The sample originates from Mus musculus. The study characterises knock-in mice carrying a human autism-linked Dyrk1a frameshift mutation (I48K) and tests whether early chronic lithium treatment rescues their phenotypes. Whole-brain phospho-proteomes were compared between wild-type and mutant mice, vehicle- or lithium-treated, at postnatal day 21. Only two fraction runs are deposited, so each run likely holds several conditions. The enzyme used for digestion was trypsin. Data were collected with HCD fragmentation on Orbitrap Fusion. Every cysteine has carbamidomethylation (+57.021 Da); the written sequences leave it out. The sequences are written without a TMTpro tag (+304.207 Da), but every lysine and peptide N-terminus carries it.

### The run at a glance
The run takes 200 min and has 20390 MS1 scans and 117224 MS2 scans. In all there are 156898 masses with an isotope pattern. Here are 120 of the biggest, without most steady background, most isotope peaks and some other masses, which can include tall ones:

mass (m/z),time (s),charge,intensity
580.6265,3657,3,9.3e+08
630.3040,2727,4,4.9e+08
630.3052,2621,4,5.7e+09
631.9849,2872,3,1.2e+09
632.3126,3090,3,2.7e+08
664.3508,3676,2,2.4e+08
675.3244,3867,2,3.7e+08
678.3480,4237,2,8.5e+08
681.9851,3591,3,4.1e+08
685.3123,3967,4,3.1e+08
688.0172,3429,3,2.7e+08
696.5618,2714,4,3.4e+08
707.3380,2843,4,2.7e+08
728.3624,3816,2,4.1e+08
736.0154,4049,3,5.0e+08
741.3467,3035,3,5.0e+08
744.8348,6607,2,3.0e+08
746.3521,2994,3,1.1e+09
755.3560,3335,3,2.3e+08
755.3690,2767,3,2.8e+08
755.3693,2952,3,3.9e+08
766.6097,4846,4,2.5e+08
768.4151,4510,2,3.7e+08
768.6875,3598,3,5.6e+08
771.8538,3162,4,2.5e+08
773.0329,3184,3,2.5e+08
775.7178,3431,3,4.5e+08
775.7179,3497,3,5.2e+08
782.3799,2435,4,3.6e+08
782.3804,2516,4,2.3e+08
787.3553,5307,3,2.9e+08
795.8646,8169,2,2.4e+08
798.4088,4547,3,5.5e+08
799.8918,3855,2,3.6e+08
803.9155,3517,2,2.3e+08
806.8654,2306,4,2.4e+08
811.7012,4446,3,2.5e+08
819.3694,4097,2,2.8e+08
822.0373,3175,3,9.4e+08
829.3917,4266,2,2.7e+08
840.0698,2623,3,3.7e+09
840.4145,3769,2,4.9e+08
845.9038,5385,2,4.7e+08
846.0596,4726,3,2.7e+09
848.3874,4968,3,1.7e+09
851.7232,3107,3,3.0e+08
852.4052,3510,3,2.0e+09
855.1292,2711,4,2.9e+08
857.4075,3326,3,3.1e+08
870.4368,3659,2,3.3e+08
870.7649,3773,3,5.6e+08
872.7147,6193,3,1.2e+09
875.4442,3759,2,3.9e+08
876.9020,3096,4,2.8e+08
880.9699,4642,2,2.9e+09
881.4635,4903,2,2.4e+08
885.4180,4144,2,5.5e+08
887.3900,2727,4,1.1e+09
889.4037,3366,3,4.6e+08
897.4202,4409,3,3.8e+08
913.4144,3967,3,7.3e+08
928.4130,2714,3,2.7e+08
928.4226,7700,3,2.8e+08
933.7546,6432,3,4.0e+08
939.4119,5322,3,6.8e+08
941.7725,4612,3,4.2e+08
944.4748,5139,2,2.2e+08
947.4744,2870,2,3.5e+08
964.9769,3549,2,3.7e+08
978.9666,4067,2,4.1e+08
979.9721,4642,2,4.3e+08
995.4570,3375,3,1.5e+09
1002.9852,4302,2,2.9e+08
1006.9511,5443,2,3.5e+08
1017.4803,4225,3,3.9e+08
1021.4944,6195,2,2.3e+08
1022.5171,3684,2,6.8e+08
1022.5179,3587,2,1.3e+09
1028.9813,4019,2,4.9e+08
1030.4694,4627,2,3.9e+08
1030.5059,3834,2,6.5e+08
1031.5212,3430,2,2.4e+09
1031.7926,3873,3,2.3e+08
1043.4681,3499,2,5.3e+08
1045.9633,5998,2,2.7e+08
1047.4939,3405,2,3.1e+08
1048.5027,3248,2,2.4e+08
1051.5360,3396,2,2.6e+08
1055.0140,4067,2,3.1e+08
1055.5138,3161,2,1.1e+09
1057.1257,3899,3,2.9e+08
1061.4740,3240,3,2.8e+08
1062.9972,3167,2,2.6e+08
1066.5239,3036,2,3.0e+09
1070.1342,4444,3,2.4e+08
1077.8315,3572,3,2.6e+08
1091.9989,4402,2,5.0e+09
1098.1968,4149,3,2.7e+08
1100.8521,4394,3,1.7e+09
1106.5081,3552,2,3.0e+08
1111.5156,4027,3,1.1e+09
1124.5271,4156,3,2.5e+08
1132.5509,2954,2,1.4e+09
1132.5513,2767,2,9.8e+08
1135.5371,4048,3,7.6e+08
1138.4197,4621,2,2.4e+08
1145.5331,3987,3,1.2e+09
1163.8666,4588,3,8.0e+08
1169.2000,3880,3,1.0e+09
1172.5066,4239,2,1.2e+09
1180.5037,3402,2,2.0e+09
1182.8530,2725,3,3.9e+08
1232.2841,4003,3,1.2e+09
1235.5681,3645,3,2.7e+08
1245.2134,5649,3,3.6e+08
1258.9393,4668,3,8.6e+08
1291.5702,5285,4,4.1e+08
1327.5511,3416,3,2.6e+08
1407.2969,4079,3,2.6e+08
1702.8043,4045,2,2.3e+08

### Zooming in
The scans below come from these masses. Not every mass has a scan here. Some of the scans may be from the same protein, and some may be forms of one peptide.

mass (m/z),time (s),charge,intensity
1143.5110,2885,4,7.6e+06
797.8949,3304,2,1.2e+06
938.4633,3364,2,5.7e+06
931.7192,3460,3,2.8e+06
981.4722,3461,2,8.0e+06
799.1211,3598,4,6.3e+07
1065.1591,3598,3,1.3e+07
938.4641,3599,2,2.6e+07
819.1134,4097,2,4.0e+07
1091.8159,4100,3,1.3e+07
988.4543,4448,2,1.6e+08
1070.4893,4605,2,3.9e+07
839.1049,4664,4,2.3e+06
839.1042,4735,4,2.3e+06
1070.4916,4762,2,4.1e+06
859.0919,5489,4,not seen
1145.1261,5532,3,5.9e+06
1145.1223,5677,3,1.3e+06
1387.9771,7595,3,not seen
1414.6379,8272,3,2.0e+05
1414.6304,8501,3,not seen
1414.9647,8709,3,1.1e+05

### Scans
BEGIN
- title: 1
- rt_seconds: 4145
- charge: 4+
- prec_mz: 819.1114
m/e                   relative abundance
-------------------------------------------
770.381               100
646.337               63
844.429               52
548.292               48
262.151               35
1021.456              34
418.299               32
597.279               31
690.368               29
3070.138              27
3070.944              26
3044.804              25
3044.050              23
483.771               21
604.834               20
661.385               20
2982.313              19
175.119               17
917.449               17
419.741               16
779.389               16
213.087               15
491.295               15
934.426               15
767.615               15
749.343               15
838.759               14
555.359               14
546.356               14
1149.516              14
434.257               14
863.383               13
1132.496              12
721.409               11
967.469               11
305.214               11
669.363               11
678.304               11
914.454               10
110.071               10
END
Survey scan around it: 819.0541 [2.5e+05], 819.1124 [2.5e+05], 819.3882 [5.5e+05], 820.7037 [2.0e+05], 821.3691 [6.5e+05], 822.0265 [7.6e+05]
Peptide call: LQDS[Phospho]SDPDTGSEEEVSSRLS[Phospho]PPHSPR
Confidence in the match: 25%
Other contenders: LQDSS[Phospho]DPDTGSEEEVSSRLS[Phospho]PPHSPR - 10%
Assignments (first sequence): 418.299 = b1; 690.368 = y6; 661.385 = b3; 175.119 = y1; 546.356 = b2; 967.469 = y18-H3PO4++; 305.214 = whole tag; 110.071 = imm H

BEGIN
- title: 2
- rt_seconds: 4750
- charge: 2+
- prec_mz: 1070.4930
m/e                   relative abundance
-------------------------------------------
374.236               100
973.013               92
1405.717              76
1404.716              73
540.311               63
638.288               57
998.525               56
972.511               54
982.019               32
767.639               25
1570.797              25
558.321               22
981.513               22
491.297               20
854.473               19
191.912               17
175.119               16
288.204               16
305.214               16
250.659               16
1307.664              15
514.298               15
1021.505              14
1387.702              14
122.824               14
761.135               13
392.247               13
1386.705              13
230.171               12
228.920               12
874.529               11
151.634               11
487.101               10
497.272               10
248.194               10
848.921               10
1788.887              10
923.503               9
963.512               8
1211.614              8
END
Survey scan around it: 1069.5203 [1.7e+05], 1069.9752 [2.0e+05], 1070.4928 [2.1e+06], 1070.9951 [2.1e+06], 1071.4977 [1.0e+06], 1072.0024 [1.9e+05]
Peptide call: S[Phospho]PS[Phospho]PPPDGSPAATPEIR
Confidence in the match: 99%
Assignments: 1405.717 = y14 iso1; 1404.716 = y14; 638.288 = b3-H3PO4; 998.525 = y10; 1570.797 = y16-H3PO4; 981.513 = y10-NH3; 854.473 = y8; 175.119 = y1; 288.204 = y2; 305.214 = whole tag; 1307.664 = y13; 514.298 = y4; 1021.505 = precursor-H3PO4++; 1387.702 = y14-NH3; 1386.705 = y14-H2O; 497.272 = y4-NH3; 923.503 = y9-H2O

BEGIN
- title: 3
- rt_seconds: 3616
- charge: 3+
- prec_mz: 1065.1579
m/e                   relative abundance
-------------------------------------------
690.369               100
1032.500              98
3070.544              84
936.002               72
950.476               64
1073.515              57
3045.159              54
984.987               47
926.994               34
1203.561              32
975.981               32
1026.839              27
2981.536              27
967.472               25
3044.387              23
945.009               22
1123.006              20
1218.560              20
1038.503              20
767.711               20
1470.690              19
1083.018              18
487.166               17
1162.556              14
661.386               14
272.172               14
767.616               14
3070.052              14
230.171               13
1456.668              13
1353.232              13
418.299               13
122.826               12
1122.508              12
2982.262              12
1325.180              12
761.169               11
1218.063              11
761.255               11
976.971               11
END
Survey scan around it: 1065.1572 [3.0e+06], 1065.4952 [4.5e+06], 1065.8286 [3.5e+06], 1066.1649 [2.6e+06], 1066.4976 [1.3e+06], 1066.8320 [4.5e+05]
Peptide call: LQDSSDPDTGSEEEVSSRLS[Phospho]PPHSPR
Confidence in the match: 45%
Assignments: 690.369 = y6; 1032.500 = precursor-H3PO4+++; 950.476 = b6; 1073.515 = y20-H3PO4++; 1203.561 = b20-H3PO4++; 967.472 = y18-H3PO4++; 1123.006 = y20++ iso1; 1218.560 = y23-H3PO4++ iso1; 1162.556 = b8; 661.386 = b3; 272.172 = y2; 418.299 = b1; 1122.508 = y20++; 1218.063 = y23-H3PO4++

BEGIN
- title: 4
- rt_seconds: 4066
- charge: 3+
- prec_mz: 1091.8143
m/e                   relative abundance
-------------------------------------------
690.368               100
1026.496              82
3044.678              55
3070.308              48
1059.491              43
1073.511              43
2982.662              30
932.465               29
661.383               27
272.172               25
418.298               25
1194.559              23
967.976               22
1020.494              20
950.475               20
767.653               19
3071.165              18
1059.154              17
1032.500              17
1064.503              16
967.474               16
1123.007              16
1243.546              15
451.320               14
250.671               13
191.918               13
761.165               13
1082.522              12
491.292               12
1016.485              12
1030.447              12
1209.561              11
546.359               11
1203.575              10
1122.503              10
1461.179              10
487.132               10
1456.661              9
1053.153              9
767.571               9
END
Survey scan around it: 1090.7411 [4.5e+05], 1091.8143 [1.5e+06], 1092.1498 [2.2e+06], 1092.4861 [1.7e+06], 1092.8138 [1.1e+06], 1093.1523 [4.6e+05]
Peptide call: LQDS[Phospho]SDPDTGSEEEVSSRLS[Phospho]PPHSPR
Confidence in the match: 50%
Other contenders: LQDSS[Phospho]DPDTGSEEEVSSRLS[Phospho]PPHSPR - 25%
Assignments (first sequence): 690.368 = y6; 1059.491 = precursor-H3PO4+++ iso1; 1073.511 = y20-H3PO4++; 932.465 = b6-H3PO4; 661.383 = b3; 272.172 = y2; 418.298 = b1; 967.976 = y18-H3PO4++ iso1; 1059.154 = precursor-H3PO4+++; 967.474 = y18-H3PO4++; 1123.007 = y20++ iso1; 1243.546 = b20-H3PO4++; 1030.447 = b6; 546.359 = b2; 1122.503 = y20++

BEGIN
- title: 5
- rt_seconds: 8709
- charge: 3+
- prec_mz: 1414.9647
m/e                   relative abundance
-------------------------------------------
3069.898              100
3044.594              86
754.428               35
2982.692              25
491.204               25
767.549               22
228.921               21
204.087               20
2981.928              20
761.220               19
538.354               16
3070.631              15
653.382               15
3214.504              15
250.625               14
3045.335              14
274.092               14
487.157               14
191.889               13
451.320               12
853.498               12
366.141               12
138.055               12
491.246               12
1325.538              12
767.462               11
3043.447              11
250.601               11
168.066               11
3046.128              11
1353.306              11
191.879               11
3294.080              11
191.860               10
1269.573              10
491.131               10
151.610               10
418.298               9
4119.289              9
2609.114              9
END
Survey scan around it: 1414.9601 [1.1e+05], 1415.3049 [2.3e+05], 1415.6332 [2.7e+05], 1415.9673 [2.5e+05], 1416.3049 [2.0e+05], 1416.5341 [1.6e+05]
Peptide call: unknown

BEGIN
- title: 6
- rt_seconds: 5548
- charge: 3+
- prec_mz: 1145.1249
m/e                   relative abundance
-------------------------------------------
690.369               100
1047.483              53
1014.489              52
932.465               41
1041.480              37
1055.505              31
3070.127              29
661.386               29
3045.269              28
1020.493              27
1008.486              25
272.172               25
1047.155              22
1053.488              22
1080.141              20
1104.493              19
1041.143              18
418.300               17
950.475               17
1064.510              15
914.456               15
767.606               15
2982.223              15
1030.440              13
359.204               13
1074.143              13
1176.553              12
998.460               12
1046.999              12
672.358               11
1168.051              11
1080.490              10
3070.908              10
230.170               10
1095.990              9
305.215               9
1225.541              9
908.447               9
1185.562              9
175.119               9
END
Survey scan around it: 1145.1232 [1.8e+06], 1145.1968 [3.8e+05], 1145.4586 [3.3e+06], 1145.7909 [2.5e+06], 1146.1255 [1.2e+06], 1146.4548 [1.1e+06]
Peptide call: LQDS[Phospho]SDPDTGS[Phospho]EEEVSS[Phospho]RLS[Phospho]PPHSPR
Confidence in the match: 10%
Other contenders: LQDS[Phospho]SDPDTGSEEEVS[Phospho]S[Phospho]RLS[Phospho]PPHSPR - 10%; LQDS[Phospho]SDPDTGS[Phospho]EEEVS[Phospho]SRLS[Phospho]PPHSPR - 10%; LQDSS[Phospho]DPDTGS[Phospho]EEEVSS[Phospho]RLS[Phospho]PPHSPR - 5%
Assignments (first sequence): 690.369 = y6; 932.465 = b6-H3PO4; 661.386 = b3; 272.172 = y2; 418.300 = b1; 1030.440 = b6; 359.204 = y3; 672.358 = y6-H2O; 305.215 = whole tag; 175.119 = y1

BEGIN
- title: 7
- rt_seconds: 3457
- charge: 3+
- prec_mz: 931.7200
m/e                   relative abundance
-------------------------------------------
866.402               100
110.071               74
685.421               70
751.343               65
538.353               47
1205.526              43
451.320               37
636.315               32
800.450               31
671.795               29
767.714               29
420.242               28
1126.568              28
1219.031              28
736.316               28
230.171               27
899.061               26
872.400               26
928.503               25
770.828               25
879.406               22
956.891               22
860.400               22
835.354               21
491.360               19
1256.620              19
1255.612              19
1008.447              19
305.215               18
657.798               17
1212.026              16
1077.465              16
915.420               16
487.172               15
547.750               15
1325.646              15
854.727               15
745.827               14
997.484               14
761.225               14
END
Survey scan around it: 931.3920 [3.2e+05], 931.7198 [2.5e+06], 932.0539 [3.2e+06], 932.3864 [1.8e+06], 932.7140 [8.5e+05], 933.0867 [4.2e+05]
Peptide call: DTDDQES[Phospho]QHES[Phospho]EQDFSK
Confidence in the match: 99%
Assignments: 110.071 = imm H; 685.421 = y3; 751.343 = b4; 538.353 = y2; 1205.526 = b8-H3PO4; 451.320 = y1; 636.315 = b3; 800.450 = y4; 671.795 = b9-H3PO4++; 420.242 = b1; 1126.568 = y7-H3PO4; 736.316 = b10-H3PO4++; 899.061 = precursor-H3PO4+++; 928.503 = y5; 879.406 = b5; 1256.620 = y8-H3PO4 iso1; 1255.612 = y8-H3PO4; 1008.447 = b6; 305.215 = whole tag; 1077.465 = b7-H3PO4; 745.827 = y9++

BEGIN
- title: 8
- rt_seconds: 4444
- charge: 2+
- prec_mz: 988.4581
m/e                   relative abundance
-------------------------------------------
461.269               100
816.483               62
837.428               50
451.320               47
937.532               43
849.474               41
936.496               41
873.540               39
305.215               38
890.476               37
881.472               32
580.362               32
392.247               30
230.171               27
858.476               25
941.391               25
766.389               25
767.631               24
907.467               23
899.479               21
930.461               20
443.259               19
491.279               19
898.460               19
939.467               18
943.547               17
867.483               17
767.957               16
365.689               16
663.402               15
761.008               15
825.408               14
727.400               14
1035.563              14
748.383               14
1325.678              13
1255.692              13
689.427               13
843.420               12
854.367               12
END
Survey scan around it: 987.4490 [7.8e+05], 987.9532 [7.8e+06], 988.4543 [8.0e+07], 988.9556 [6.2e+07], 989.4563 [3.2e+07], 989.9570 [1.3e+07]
Peptide call: SS[Phospho]PSES[Phospho]PLM[Oxidation]EK
Confidence in the match: 75%
Other contenders: SS[Phospho]PS[Phospho]ESPLM[Oxidation]EK - 20%
Assignments (first sequence): 461.269 = b2-H3PO4; 451.320 = y1; 937.532 = y5; 873.540 = y5-CH4SO; 305.215 = whole tag; 580.362 = y2; 392.247 = b1; 941.391 = b6-H3PO4; 939.467 = precursor-H3PO4++; 663.402 = y3-CH4SO; 727.400 = y3; 854.367 = b5-H2O

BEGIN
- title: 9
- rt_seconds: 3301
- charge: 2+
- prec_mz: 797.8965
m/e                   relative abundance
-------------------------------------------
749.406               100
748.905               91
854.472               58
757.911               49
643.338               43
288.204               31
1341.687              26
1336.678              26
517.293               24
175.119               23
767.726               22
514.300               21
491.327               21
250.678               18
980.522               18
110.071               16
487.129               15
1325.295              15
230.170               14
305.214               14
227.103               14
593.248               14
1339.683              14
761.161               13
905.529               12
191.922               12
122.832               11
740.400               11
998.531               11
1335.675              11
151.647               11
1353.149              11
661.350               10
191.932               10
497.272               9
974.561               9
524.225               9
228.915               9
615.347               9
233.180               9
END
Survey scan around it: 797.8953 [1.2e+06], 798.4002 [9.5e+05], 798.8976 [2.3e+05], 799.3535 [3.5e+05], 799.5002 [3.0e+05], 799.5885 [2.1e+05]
Against scan 2, this peptide measures about 545.19 Da lighter. Recurring here: that scan's y1, y2, y4 and y8.
Peptide call: PDGS[Phospho]PAATPEIR
Confidence in the match: 99%
Assignments: 749.406 = precursor-H3PO4++ iso1; 748.905 = precursor-H3PO4++; 854.472 = y8; 643.338 = b4-H3PO4; 288.204 = y2; 517.293 = b2; 175.119 = y1; 514.300 = y4; 980.522 = y10-H3PO4; 305.214 = whole tag; 497.272 = y4-NH3; 615.347 = y5

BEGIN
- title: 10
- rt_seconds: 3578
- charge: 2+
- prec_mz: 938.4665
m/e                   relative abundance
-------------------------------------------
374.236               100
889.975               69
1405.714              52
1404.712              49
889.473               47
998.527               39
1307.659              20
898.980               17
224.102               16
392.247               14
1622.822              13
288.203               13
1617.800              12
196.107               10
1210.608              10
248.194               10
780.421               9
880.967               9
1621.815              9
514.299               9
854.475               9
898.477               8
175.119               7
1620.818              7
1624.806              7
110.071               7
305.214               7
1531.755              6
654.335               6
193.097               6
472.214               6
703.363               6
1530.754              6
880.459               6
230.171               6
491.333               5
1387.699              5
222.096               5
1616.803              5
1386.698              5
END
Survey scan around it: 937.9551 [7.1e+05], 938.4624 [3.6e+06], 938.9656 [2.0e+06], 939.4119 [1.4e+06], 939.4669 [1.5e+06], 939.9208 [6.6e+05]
Against scan 2, the neutral mass is about 264.05 Da lighter. Recurring here: that scan's y1, y2, y4, y8, y10, y13 and y14.
Peptide call: S[Phospho]PPPDGSPAATPEIR
Confidence in the match: 99%
Assignments: 889.975 = precursor-H3PO4++ iso1; 1405.714 = y14 iso1; 1404.712 = y14; 889.473 = precursor-H3PO4++; 998.527 = y10; 1307.659 = y13; 288.203 = y2; 1210.608 = y12; 780.421 = b5-H3PO4; 514.299 = y4; 854.475 = y8; 175.119 = y1; 305.214 = whole tag; 654.335 = y13++; 472.214 = b1; 1387.699 = y14-H2O iso1; 1386.698 = y14-H2O

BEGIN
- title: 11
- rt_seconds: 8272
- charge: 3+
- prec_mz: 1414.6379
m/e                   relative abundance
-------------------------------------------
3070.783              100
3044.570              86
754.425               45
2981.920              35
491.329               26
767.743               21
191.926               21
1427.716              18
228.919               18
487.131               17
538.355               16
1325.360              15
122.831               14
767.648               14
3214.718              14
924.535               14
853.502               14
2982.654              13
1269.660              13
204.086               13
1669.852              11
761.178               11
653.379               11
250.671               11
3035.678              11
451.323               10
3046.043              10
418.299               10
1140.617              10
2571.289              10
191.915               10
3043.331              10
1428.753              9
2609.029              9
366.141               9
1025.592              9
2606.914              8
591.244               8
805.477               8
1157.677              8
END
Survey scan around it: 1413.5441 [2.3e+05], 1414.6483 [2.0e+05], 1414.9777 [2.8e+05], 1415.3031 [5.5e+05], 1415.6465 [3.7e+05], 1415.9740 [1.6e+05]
Peptide call: LSQTAS[Phospho]EDS[Phospho]DVFGEADAIQNNGTSAEDTAVTDSK
Confidence in the match: 50%
Other contenders: LSQTAS[Phospho]EDSDVFGEADAIQNNGT[Phospho]SAEDTAVTDSK - 15%; LSQTASEDS[Phospho]DVFGEADAIQNNGT[Phospho]SAEDTAVTDSK - 10%
Assignments (first sequence): 754.425 = y4; 1427.716 = y11; 538.355 = y2; 924.535 = y6; 853.502 = y5; 1269.660 = y9; 653.379 = y3; 451.323 = y1; 418.299 = b1; 1140.617 = y8; 1025.592 = y7; 805.477 = b5

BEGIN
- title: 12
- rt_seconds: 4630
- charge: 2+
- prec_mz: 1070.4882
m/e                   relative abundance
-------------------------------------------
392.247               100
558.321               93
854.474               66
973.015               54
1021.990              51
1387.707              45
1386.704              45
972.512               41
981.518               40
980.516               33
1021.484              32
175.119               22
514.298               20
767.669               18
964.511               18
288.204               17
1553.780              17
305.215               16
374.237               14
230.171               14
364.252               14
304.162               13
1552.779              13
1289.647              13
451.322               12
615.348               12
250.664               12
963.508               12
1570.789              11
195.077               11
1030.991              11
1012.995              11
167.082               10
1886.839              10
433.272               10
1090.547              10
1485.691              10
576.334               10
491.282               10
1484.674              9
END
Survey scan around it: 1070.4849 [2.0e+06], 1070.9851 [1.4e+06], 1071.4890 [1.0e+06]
The same precursor as scan 2, but 2 min earlier. A modification may sit on another residue here, which would move the fragments between the two sites. The peaks in common include scan 2's y1, y2, y4 and y8.
Peptide call: SPS[Phospho]PPPDGS[Phospho]PAATPEIR
Confidence in the match: 80%
Other contenders: S[Phospho]PSPPPDGS[Phospho]PAATPEIR - 20%
Assignments (first sequence): 392.247 = b1; 558.321 = b3-H3PO4; 854.474 = y8; 1387.707 = y14-H3PO4 iso1; 1386.704 = y14-H3PO4; 981.518 = y10-H3PO4 iso1; 980.516 = y10-H3PO4; 175.119 = y1; 514.298 = y4; 964.511 = b7-H3PO4; 288.204 = y2; 305.215 = whole tag; 364.252 = a1; 1289.647 = y13-H3PO4; 615.348 = y5; 1484.674 = y14

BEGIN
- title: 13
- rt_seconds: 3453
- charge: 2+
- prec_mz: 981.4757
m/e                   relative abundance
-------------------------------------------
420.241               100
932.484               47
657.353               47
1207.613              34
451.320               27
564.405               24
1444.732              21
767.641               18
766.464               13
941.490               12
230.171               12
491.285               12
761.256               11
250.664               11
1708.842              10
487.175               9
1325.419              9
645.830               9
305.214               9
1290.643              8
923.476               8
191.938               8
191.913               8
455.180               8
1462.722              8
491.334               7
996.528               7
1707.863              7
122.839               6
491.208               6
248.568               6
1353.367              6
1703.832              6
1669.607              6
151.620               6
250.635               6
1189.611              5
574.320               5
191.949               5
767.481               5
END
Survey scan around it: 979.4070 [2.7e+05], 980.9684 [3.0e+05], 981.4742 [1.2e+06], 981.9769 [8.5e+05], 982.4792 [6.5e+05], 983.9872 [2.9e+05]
Peptide call: DPGT[Phospho]PNDDSDIK
Confidence in the match: 99%
Assignments: 420.241 = b1; 932.484 = precursor-H3PO4++; 657.353 = b4-H3PO4; 1207.613 = y8; 451.320 = y1; 564.405 = y2; 1444.732 = y11-H3PO4; 766.464 = y4; 645.830 = y9-H3PO4++; 305.214 = whole tag; 1290.643 = y9-H3PO4; 1189.611 = y8-H2O; 574.320 = b3

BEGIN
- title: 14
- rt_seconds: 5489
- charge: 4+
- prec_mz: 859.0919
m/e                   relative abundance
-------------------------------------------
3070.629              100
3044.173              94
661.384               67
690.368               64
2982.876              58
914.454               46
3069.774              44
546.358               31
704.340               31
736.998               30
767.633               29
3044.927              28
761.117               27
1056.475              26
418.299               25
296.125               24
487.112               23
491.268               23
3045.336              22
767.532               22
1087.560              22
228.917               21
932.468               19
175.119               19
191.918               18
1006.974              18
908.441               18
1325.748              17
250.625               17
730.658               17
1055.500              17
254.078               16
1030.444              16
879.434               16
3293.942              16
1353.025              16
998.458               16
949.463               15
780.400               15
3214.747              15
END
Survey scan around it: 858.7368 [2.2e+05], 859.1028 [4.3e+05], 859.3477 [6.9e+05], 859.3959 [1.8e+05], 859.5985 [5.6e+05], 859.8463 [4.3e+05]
Peptide call: LQDS[Phospho]SDPDT[Phospho]GS[Phospho]EEEVSSRLS[Phospho]PPHSPR
Confidence in the match: 25%
Other contenders: LQDSS[Phospho]DPDT[Phospho]GS[Phospho]EEEVSSRLS[Phospho]PPHSPR - 20%
Assignments (first sequence): 661.384 = b3; 690.368 = y6; 546.358 = b2; 418.299 = b1; 932.468 = b6-H3PO4; 175.119 = y1; 1030.444 = b6; 780.400 = y14-H3PO4++

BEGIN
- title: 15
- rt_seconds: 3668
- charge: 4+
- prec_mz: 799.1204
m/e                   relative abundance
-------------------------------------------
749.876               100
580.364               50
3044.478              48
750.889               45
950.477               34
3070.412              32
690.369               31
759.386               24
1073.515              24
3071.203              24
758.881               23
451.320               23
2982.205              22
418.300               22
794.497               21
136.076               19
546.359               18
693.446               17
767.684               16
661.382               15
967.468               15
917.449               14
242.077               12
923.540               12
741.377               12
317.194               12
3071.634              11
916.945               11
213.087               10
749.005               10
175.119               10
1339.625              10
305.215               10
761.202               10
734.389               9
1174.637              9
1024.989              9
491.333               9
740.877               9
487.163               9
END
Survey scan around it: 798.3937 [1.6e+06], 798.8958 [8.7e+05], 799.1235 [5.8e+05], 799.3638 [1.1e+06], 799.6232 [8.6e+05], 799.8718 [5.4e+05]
Peptide call: LQDSSDPDTGSEEEVSSRLS[Phospho]PPHSPR
Confidence in the match: 80%
Assignments: 950.477 = b6; 690.369 = y6; 759.386 = y7-H3PO4; 1073.515 = y20-H3PO4++; 418.300 = b1; 546.359 = b2; 661.382 = b3; 967.468 = y18-H3PO4++; 917.449 = y17-H3PO4++ iso1; 916.945 = y17-H3PO4++; 175.119 = y1; 305.215 = whole tag; 1024.989 = y19-H3PO4++

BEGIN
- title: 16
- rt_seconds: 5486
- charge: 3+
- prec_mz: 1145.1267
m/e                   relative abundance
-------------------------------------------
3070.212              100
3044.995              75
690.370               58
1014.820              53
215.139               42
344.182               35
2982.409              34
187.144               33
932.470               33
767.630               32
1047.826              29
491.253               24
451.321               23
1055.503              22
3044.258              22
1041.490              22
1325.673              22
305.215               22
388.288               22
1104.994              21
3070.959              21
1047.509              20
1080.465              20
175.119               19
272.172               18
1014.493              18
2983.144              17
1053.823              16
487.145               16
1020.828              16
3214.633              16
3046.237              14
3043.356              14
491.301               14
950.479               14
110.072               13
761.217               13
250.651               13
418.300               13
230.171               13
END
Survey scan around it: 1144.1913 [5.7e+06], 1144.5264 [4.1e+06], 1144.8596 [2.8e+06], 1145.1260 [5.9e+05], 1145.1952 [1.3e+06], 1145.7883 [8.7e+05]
Peptide call: LQDSSDPDT[Phospho]GS[Phospho]EEEVSS[Phospho]RLS[Phospho]PPHSPR
Confidence in the match: 10%
Other contenders: LQDSSDPDT[Phospho]GSEEEVS[Phospho]S[Phospho]RLS[Phospho]PPHSPR - 10%; LQDSSDPDT[Phospho]GS[Phospho]EEEVS[Phospho]SRLS[Phospho]PPHSPR - 10%; LQDSSDPDTGS[Phospho]EEEVS[Phospho]S[Phospho]RLS[Phospho]PPHSPR - 10%
Assignments (first sequence): 690.370 = y6; 932.470 = b6-H2O; 305.215 = whole tag; 175.119 = y1; 272.172 = y2; 950.479 = b6; 110.072 = imm H; 418.300 = b1

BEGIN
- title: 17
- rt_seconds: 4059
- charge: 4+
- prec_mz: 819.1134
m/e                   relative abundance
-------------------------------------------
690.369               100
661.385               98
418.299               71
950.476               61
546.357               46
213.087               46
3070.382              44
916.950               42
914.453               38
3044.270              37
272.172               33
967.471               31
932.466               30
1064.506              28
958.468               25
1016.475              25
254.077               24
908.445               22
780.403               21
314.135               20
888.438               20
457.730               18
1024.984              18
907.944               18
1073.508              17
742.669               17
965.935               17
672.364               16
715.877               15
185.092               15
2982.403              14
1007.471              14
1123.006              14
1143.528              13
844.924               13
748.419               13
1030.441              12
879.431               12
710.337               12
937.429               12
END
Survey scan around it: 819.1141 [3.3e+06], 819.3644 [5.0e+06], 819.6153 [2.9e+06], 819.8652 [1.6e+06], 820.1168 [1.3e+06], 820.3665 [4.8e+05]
Peptide call: LQDSS[Phospho]DPDTGSEEEVSSRLS[Phospho]PPHSPR
Confidence in the match: 75%
Other contenders: LQDSS[Phospho]DPDTGSEEEVSS[Phospho]RLSPPHSPR - 10%; LQDSS[Phospho]DPDTGSEEEVS[Phospho]SRLSPPHSPR - 10%
Assignments (first sequence): 690.369 = y6; 661.385 = b3; 418.299 = b1; 546.357 = b2; 213.087 = DP internal; 916.950 = y17-H3PO4++; 272.172 = y2; 967.471 = y18-H3PO4++; 932.466 = b6-H3PO4; 780.403 = y14-H3PO4++; 314.135 = PDT internal; 888.438 = y16-H3PO4++; 1024.984 = y19-H3PO4++; 1073.508 = y20-H3PO4++; 965.935 = y17++; 672.364 = y6-H2O; 715.877 = y13-H3PO4++; 185.092 = SP internal; 844.924 = y15-H3PO4++; 748.419 = b4; 1030.441 = b6; 937.429 = y16++

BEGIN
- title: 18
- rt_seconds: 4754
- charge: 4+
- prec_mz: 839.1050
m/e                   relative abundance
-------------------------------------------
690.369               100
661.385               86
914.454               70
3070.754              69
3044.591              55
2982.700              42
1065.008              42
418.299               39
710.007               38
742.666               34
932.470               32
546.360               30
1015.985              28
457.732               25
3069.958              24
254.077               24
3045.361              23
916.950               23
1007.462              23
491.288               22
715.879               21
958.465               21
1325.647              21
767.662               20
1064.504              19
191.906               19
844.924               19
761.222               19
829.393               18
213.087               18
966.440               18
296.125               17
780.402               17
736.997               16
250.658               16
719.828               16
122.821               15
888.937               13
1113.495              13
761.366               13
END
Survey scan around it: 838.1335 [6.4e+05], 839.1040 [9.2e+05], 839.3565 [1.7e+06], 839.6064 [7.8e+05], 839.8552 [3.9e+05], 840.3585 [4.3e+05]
Peptide call: LQDS[Phospho]SDPDT[Phospho]GSEEEVSSRLS[Phospho]PPHSPR
Confidence in the match: 35%
Other contenders: LQDSS[Phospho]DPDT[Phospho]GSEEEVSSRLS[Phospho]PPHSPR - 25%; LQDS[Phospho]SDPDTGS[Phospho]EEEVSSRLS[Phospho]PPHSPR - 5%; LQDS[Phospho]SDPDT[Phospho]GSEEEVSS[Phospho]RLSPPHSPR - 5%
Assignments (first sequence): 690.369 = y6; 661.385 = b3; 418.299 = b1; 932.470 = b6-H3PO4; 546.360 = b2; 916.950 = y17-H3PO4++; 1007.462 = y18-H3PO4++; 715.879 = y13-H3PO4++; 844.924 = y15-H3PO4++; 829.393 = y14++; 780.402 = y14-H3PO4++; 1113.495 = y20-H3PO4++

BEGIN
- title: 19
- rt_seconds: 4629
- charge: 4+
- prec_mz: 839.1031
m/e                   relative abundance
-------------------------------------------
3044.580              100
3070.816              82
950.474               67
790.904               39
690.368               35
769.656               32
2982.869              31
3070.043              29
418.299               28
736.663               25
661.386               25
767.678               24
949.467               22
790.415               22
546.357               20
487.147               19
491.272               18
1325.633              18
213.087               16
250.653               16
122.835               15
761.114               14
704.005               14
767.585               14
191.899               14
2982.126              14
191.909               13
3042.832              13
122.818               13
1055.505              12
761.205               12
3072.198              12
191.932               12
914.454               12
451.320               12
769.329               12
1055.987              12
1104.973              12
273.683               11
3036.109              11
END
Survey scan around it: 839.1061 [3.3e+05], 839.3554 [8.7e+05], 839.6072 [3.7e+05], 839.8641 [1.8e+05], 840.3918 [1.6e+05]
Peptide call: LQDSSDPDTGS[Phospho]EEEVSS[Phospho]RLS[Phospho]PPHSPR
Confidence in the match: 10%
Other contenders: LQDSSDPDTGS[Phospho]EEEVS[Phospho]SRLS[Phospho]PPHSPR - 10%; LQDSSDPDTGSEEEVS[Phospho]S[Phospho]RLS[Phospho]PPHSPR - 10%; LQDSSDPDT[Phospho]GSEEEVSS[Phospho]RLS[Phospho]PPHSPR - 5%
Assignments (first sequence): 950.474 = b6; 690.368 = y6; 418.299 = b1; 661.386 = b3; 546.357 = b2

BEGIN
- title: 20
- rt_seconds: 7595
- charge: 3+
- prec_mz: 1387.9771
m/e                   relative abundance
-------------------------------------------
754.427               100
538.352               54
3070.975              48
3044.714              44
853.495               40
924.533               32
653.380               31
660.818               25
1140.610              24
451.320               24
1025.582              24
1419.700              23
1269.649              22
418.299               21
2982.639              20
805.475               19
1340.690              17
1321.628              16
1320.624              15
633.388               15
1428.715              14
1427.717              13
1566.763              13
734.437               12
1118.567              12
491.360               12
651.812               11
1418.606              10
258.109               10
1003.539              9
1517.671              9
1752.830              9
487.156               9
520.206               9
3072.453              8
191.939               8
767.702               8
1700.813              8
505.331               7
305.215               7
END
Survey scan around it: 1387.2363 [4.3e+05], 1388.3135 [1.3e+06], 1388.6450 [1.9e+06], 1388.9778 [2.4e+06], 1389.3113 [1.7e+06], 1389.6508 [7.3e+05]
Peptide call: LSQTAS[Phospho]EDSDVFGEADAIQNNGTSAEDTAVTDSK
Confidence in the match: 95%
Assignments: 754.427 = y4; 538.352 = y2; 853.495 = y5; 924.533 = y6; 653.380 = y3; 1140.610 = y8; 451.320 = y1; 1025.582 = y7; 1419.700 = b11-H3PO4; 1269.649 = y9; 418.299 = b1; 805.475 = b5; 1340.690 = y10; 1321.628 = b10-H3PO4 iso1; 1320.624 = b10-H3PO4; 633.388 = b3; 1428.715 = y11 iso1; 1427.717 = y11; 1566.763 = b12-H3PO4; 734.437 = b4; 1118.567 = b8-H3PO4; 1418.606 = b10; 258.109 = GEA internal; 1003.539 = b7-H3PO4; 1517.671 = b11; 1752.830 = b14-H3PO4; 505.331 = b2; 305.215 = whole tag

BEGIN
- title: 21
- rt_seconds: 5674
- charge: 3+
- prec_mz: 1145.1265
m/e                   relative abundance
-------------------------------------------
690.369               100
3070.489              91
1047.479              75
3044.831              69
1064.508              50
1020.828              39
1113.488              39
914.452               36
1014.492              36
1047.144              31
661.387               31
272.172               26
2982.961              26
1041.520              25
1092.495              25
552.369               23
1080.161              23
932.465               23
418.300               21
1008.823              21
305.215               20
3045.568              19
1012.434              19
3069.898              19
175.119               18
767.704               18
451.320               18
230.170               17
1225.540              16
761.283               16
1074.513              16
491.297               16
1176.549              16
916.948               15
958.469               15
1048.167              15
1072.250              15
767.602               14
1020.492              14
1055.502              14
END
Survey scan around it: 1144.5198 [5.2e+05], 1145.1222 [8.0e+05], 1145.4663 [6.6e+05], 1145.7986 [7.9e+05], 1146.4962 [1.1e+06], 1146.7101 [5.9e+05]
Peptide call: LQDS[Phospho]S[Phospho]DPDT[Phospho]GSEEEVSSRLS[Phospho]PPHSPR
Confidence in the match: 30%
Other contenders: LQDS[Phospho]SDPDTGS[Phospho]EEEVSS[Phospho]RLS[Phospho]PPHSPR - 5%; LQDS[Phospho]S[Phospho]DPDT[Phospho]GS[Phospho]EEEVSSRLSPPHSPR - 5%; LQDS[Phospho]SDPDTGSEEEVS[Phospho]S[Phospho]RLS[Phospho]PPHSPR - 5%
Assignments (first sequence): 690.369 = y6; 1113.488 = y20-H3PO4++; 661.387 = b3; 272.172 = y2; 418.300 = b1; 305.215 = whole tag; 1012.434 = b6-H3PO4; 175.119 = y1; 916.948 = y17-H3PO4++

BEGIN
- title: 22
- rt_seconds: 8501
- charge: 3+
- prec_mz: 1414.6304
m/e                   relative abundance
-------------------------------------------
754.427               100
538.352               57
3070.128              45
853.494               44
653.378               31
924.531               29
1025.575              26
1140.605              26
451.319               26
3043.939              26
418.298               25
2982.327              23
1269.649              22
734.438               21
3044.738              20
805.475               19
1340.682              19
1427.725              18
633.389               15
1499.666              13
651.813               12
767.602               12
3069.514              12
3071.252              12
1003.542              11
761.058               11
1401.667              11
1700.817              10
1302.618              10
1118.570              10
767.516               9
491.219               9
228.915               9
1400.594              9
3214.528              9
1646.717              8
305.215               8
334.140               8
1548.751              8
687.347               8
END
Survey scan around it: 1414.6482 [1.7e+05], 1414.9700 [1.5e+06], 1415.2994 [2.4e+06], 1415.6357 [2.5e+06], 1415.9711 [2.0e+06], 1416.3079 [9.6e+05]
Against scan 20, this peptide measures about 79.96 Da heavier. Recurring here: scan 20's y4, y5, y6, y7, y8, y9, y10 and y11.
Peptide call: LSQTAS[Phospho]EDS[Phospho]DVFGEADAIQNNGTSAEDTAVTDSK
Confidence in the match: 99%
Assignments: 754.427 = y4; 538.352 = y2; 853.494 = y5; 653.378 = y3; 924.531 = y6; 1025.575 = y7; 1140.605 = y8; 451.319 = y1; 418.298 = b1; 1269.649 = y9; 734.438 = b4; 805.475 = b5; 1340.682 = y10; 1427.725 = y11; 633.389 = b3; 1499.666 = b11-H3PO4; 1003.542 = b7-H3PO4; 1118.570 = b8-H3PO4; 1400.594 = b10-H3PO4; 1646.717 = b12-H3PO4; 305.215 = whole tag; 334.140 = FGE internal

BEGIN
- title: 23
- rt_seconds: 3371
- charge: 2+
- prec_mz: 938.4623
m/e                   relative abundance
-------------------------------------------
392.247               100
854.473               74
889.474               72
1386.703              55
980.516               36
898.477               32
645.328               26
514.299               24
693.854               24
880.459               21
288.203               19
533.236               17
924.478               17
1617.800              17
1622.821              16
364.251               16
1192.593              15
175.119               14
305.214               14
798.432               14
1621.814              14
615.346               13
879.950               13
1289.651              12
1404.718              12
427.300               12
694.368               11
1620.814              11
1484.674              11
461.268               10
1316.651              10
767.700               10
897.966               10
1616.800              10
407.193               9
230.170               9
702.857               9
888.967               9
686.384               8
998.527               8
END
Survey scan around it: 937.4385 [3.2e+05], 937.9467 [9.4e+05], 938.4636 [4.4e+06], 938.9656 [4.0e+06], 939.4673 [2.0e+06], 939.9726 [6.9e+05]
The same precursor as scan 10, but 3 min earlier. A modification may sit on another residue here, which would move the fragments between the two sites. The peaks in common include that scan's y1, y2, y4 and y8.
Peptide call: SPPPDGS[Phospho]PAATPEIR
Confidence in the match: 99%
Assignments: 392.247 = b1; 854.473 = y8; 889.474 = precursor-H3PO4++; 1386.703 = y14-H3PO4; 980.516 = y10-H3PO4; 645.328 = y13-H3PO4++; 514.299 = y4; 693.854 = y14-H3PO4++; 288.203 = y2; 924.478 = b7-H3PO4; 364.251 = a1; 1192.593 = y12-H3PO4; 175.119 = y1; 305.214 = whole tag; 798.432 = b5; 615.346 = y5; 1289.651 = y13-H3PO4; 1484.674 = y14; 407.193 = PPPD internal; 686.384 = y6

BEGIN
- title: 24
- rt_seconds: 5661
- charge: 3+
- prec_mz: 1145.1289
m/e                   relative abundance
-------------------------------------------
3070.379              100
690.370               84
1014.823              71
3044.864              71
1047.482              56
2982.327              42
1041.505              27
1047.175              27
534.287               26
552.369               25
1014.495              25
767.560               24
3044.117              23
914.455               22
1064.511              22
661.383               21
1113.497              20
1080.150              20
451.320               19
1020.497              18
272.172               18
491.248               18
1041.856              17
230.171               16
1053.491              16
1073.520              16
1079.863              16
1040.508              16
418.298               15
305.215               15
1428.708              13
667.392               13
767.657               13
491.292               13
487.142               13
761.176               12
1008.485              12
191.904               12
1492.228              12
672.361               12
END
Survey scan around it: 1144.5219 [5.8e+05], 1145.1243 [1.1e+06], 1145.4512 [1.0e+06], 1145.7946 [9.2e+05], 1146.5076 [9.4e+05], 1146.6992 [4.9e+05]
Peptide call: LQDS[Phospho]S[Phospho]DPDTGSEEEVSS[Phospho]RLS[Phospho]PPHSPR
Confidence in the match: 10%
Other contenders: LQDS[Phospho]S[Phospho]DPDTGS[Phospho]EEEVSSRLS[Phospho]PPHSPR - 10%; LQDS[Phospho]S[Phospho]DPDTGSEEEVS[Phospho]SRLS[Phospho]PPHSPR - 10%; LQDS[Phospho]S[Phospho]DPDT[Phospho]GSEEEVSSRLS[Phospho]PPHSPR - 5%
Assignments (first sequence): 690.370 = y6; 661.383 = b3; 1113.497 = y20-H3PO4++; 272.172 = y2; 418.298 = b1; 305.215 = whole tag; 672.361 = y6-H2O

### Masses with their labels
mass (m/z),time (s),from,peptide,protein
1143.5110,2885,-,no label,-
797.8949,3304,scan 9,PDGS[Phospho]PAATPEIR,Bin1
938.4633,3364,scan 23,SPPPDGS[Phospho]PAATPEIR,Bin1
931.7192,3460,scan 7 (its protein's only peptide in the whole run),DTDDQES[Phospho]QHES[Phospho]EQDFSK,Kcnv1 (rests on one peptide)
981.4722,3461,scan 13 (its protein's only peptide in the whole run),DPGT[Phospho]PNDDSDIK,Bcl9 (rests on one peptide)
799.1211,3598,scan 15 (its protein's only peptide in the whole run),LQDSSDPDTGSEEEVSSRLS[Phospho]PPHSPR (uncertain),"Arhgef2, if the peptide is right (rests on one peptide)"
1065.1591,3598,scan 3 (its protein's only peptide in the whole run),LQDSSDPDTGSEEEVSSRLS[Phospho]PPHSPR (only a guess),"Arhgef2, if the peptide is right (rests on one peptide)"
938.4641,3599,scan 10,S[Phospho]PPPDGSPAATPEIR,Bin1
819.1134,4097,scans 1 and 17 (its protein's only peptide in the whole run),LQDSS[Phospho]DPDTGSEEEVSSRLS[Phospho]PPHSPR (site uncertain),Arhgef2 (rests on one peptide)
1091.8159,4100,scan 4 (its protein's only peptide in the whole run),LQDS[Phospho]SDPDTGSEEEVSSRLS[Phospho]PPHSPR (uncertain),"Arhgef2, if the peptide is right (rests on one peptide)"
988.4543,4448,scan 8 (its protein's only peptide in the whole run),SS[Phospho]PSES[Phospho]PLM[Oxidation]EK (site uncertain),Slc20a1 (rests on one peptide)
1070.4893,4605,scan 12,SPS[Phospho]PPPDGS[Phospho]PAATPEIR (site uncertain),Bin1
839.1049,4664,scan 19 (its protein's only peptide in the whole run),LQDSSDPDTGS[Phospho]EEEVSS[Phospho]RLS[Phospho]PPHSPR (only a guess),"Arhgef2, if the peptide is right (rests on one peptide)"
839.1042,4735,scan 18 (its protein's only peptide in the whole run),LQDS[Phospho]SDPDT[Phospho]GSEEEVSSRLS[Phospho]PPHSPR (only a guess),"Arhgef2, if the peptide is right (rests on one peptide)"
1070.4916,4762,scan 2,S[Phospho]PS[Phospho]PPPDGSPAATPEIR,Bin1
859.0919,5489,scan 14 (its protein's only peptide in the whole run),LQDS[Phospho]SDPDT[Phospho]GS[Phospho]EEEVSSRLS[Phospho]PPHSPR (only a guess),"Arhgef2, if the peptide is right (rests on one peptide)"
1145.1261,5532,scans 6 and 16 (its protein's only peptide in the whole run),LQDSSDPDT[Phospho]GS[Phospho]EEEVSS[Phospho]RLS[Phospho]PPHSPR (only a guess),"Arhgef2, if the peptide is right (rests on one peptide)"
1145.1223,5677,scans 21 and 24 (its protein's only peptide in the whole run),LQDS[Phospho]S[Phospho]DPDT[Phospho]GSEEEVSSRLS[Phospho]PPHSPR (only a guess),"Arhgef2, if the peptide is right (rests on one peptide)"
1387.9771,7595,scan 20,LSQTAS[Phospho]EDSDVFGEADAIQNNGTSAEDTAVTDSK,Mbp
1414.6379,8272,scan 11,LSQTAS[Phospho]EDS[Phospho]DVFGEADAIQNNGTSAEDTAVTDSK (uncertain),"Mbp, if the peptide is right"
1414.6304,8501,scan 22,LSQTAS[Phospho]EDS[Phospho]DVFGEADAIQNNGTSAEDTAVTDSK,Mbp
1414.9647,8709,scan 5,no label,-

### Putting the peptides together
- Scans 2, 9, 10, 12 and 23: 3 peptides of Myc box-dependent-interacting protein 1 (Bin1, O08539). These scans cover residues 296-312 of its 588 residues.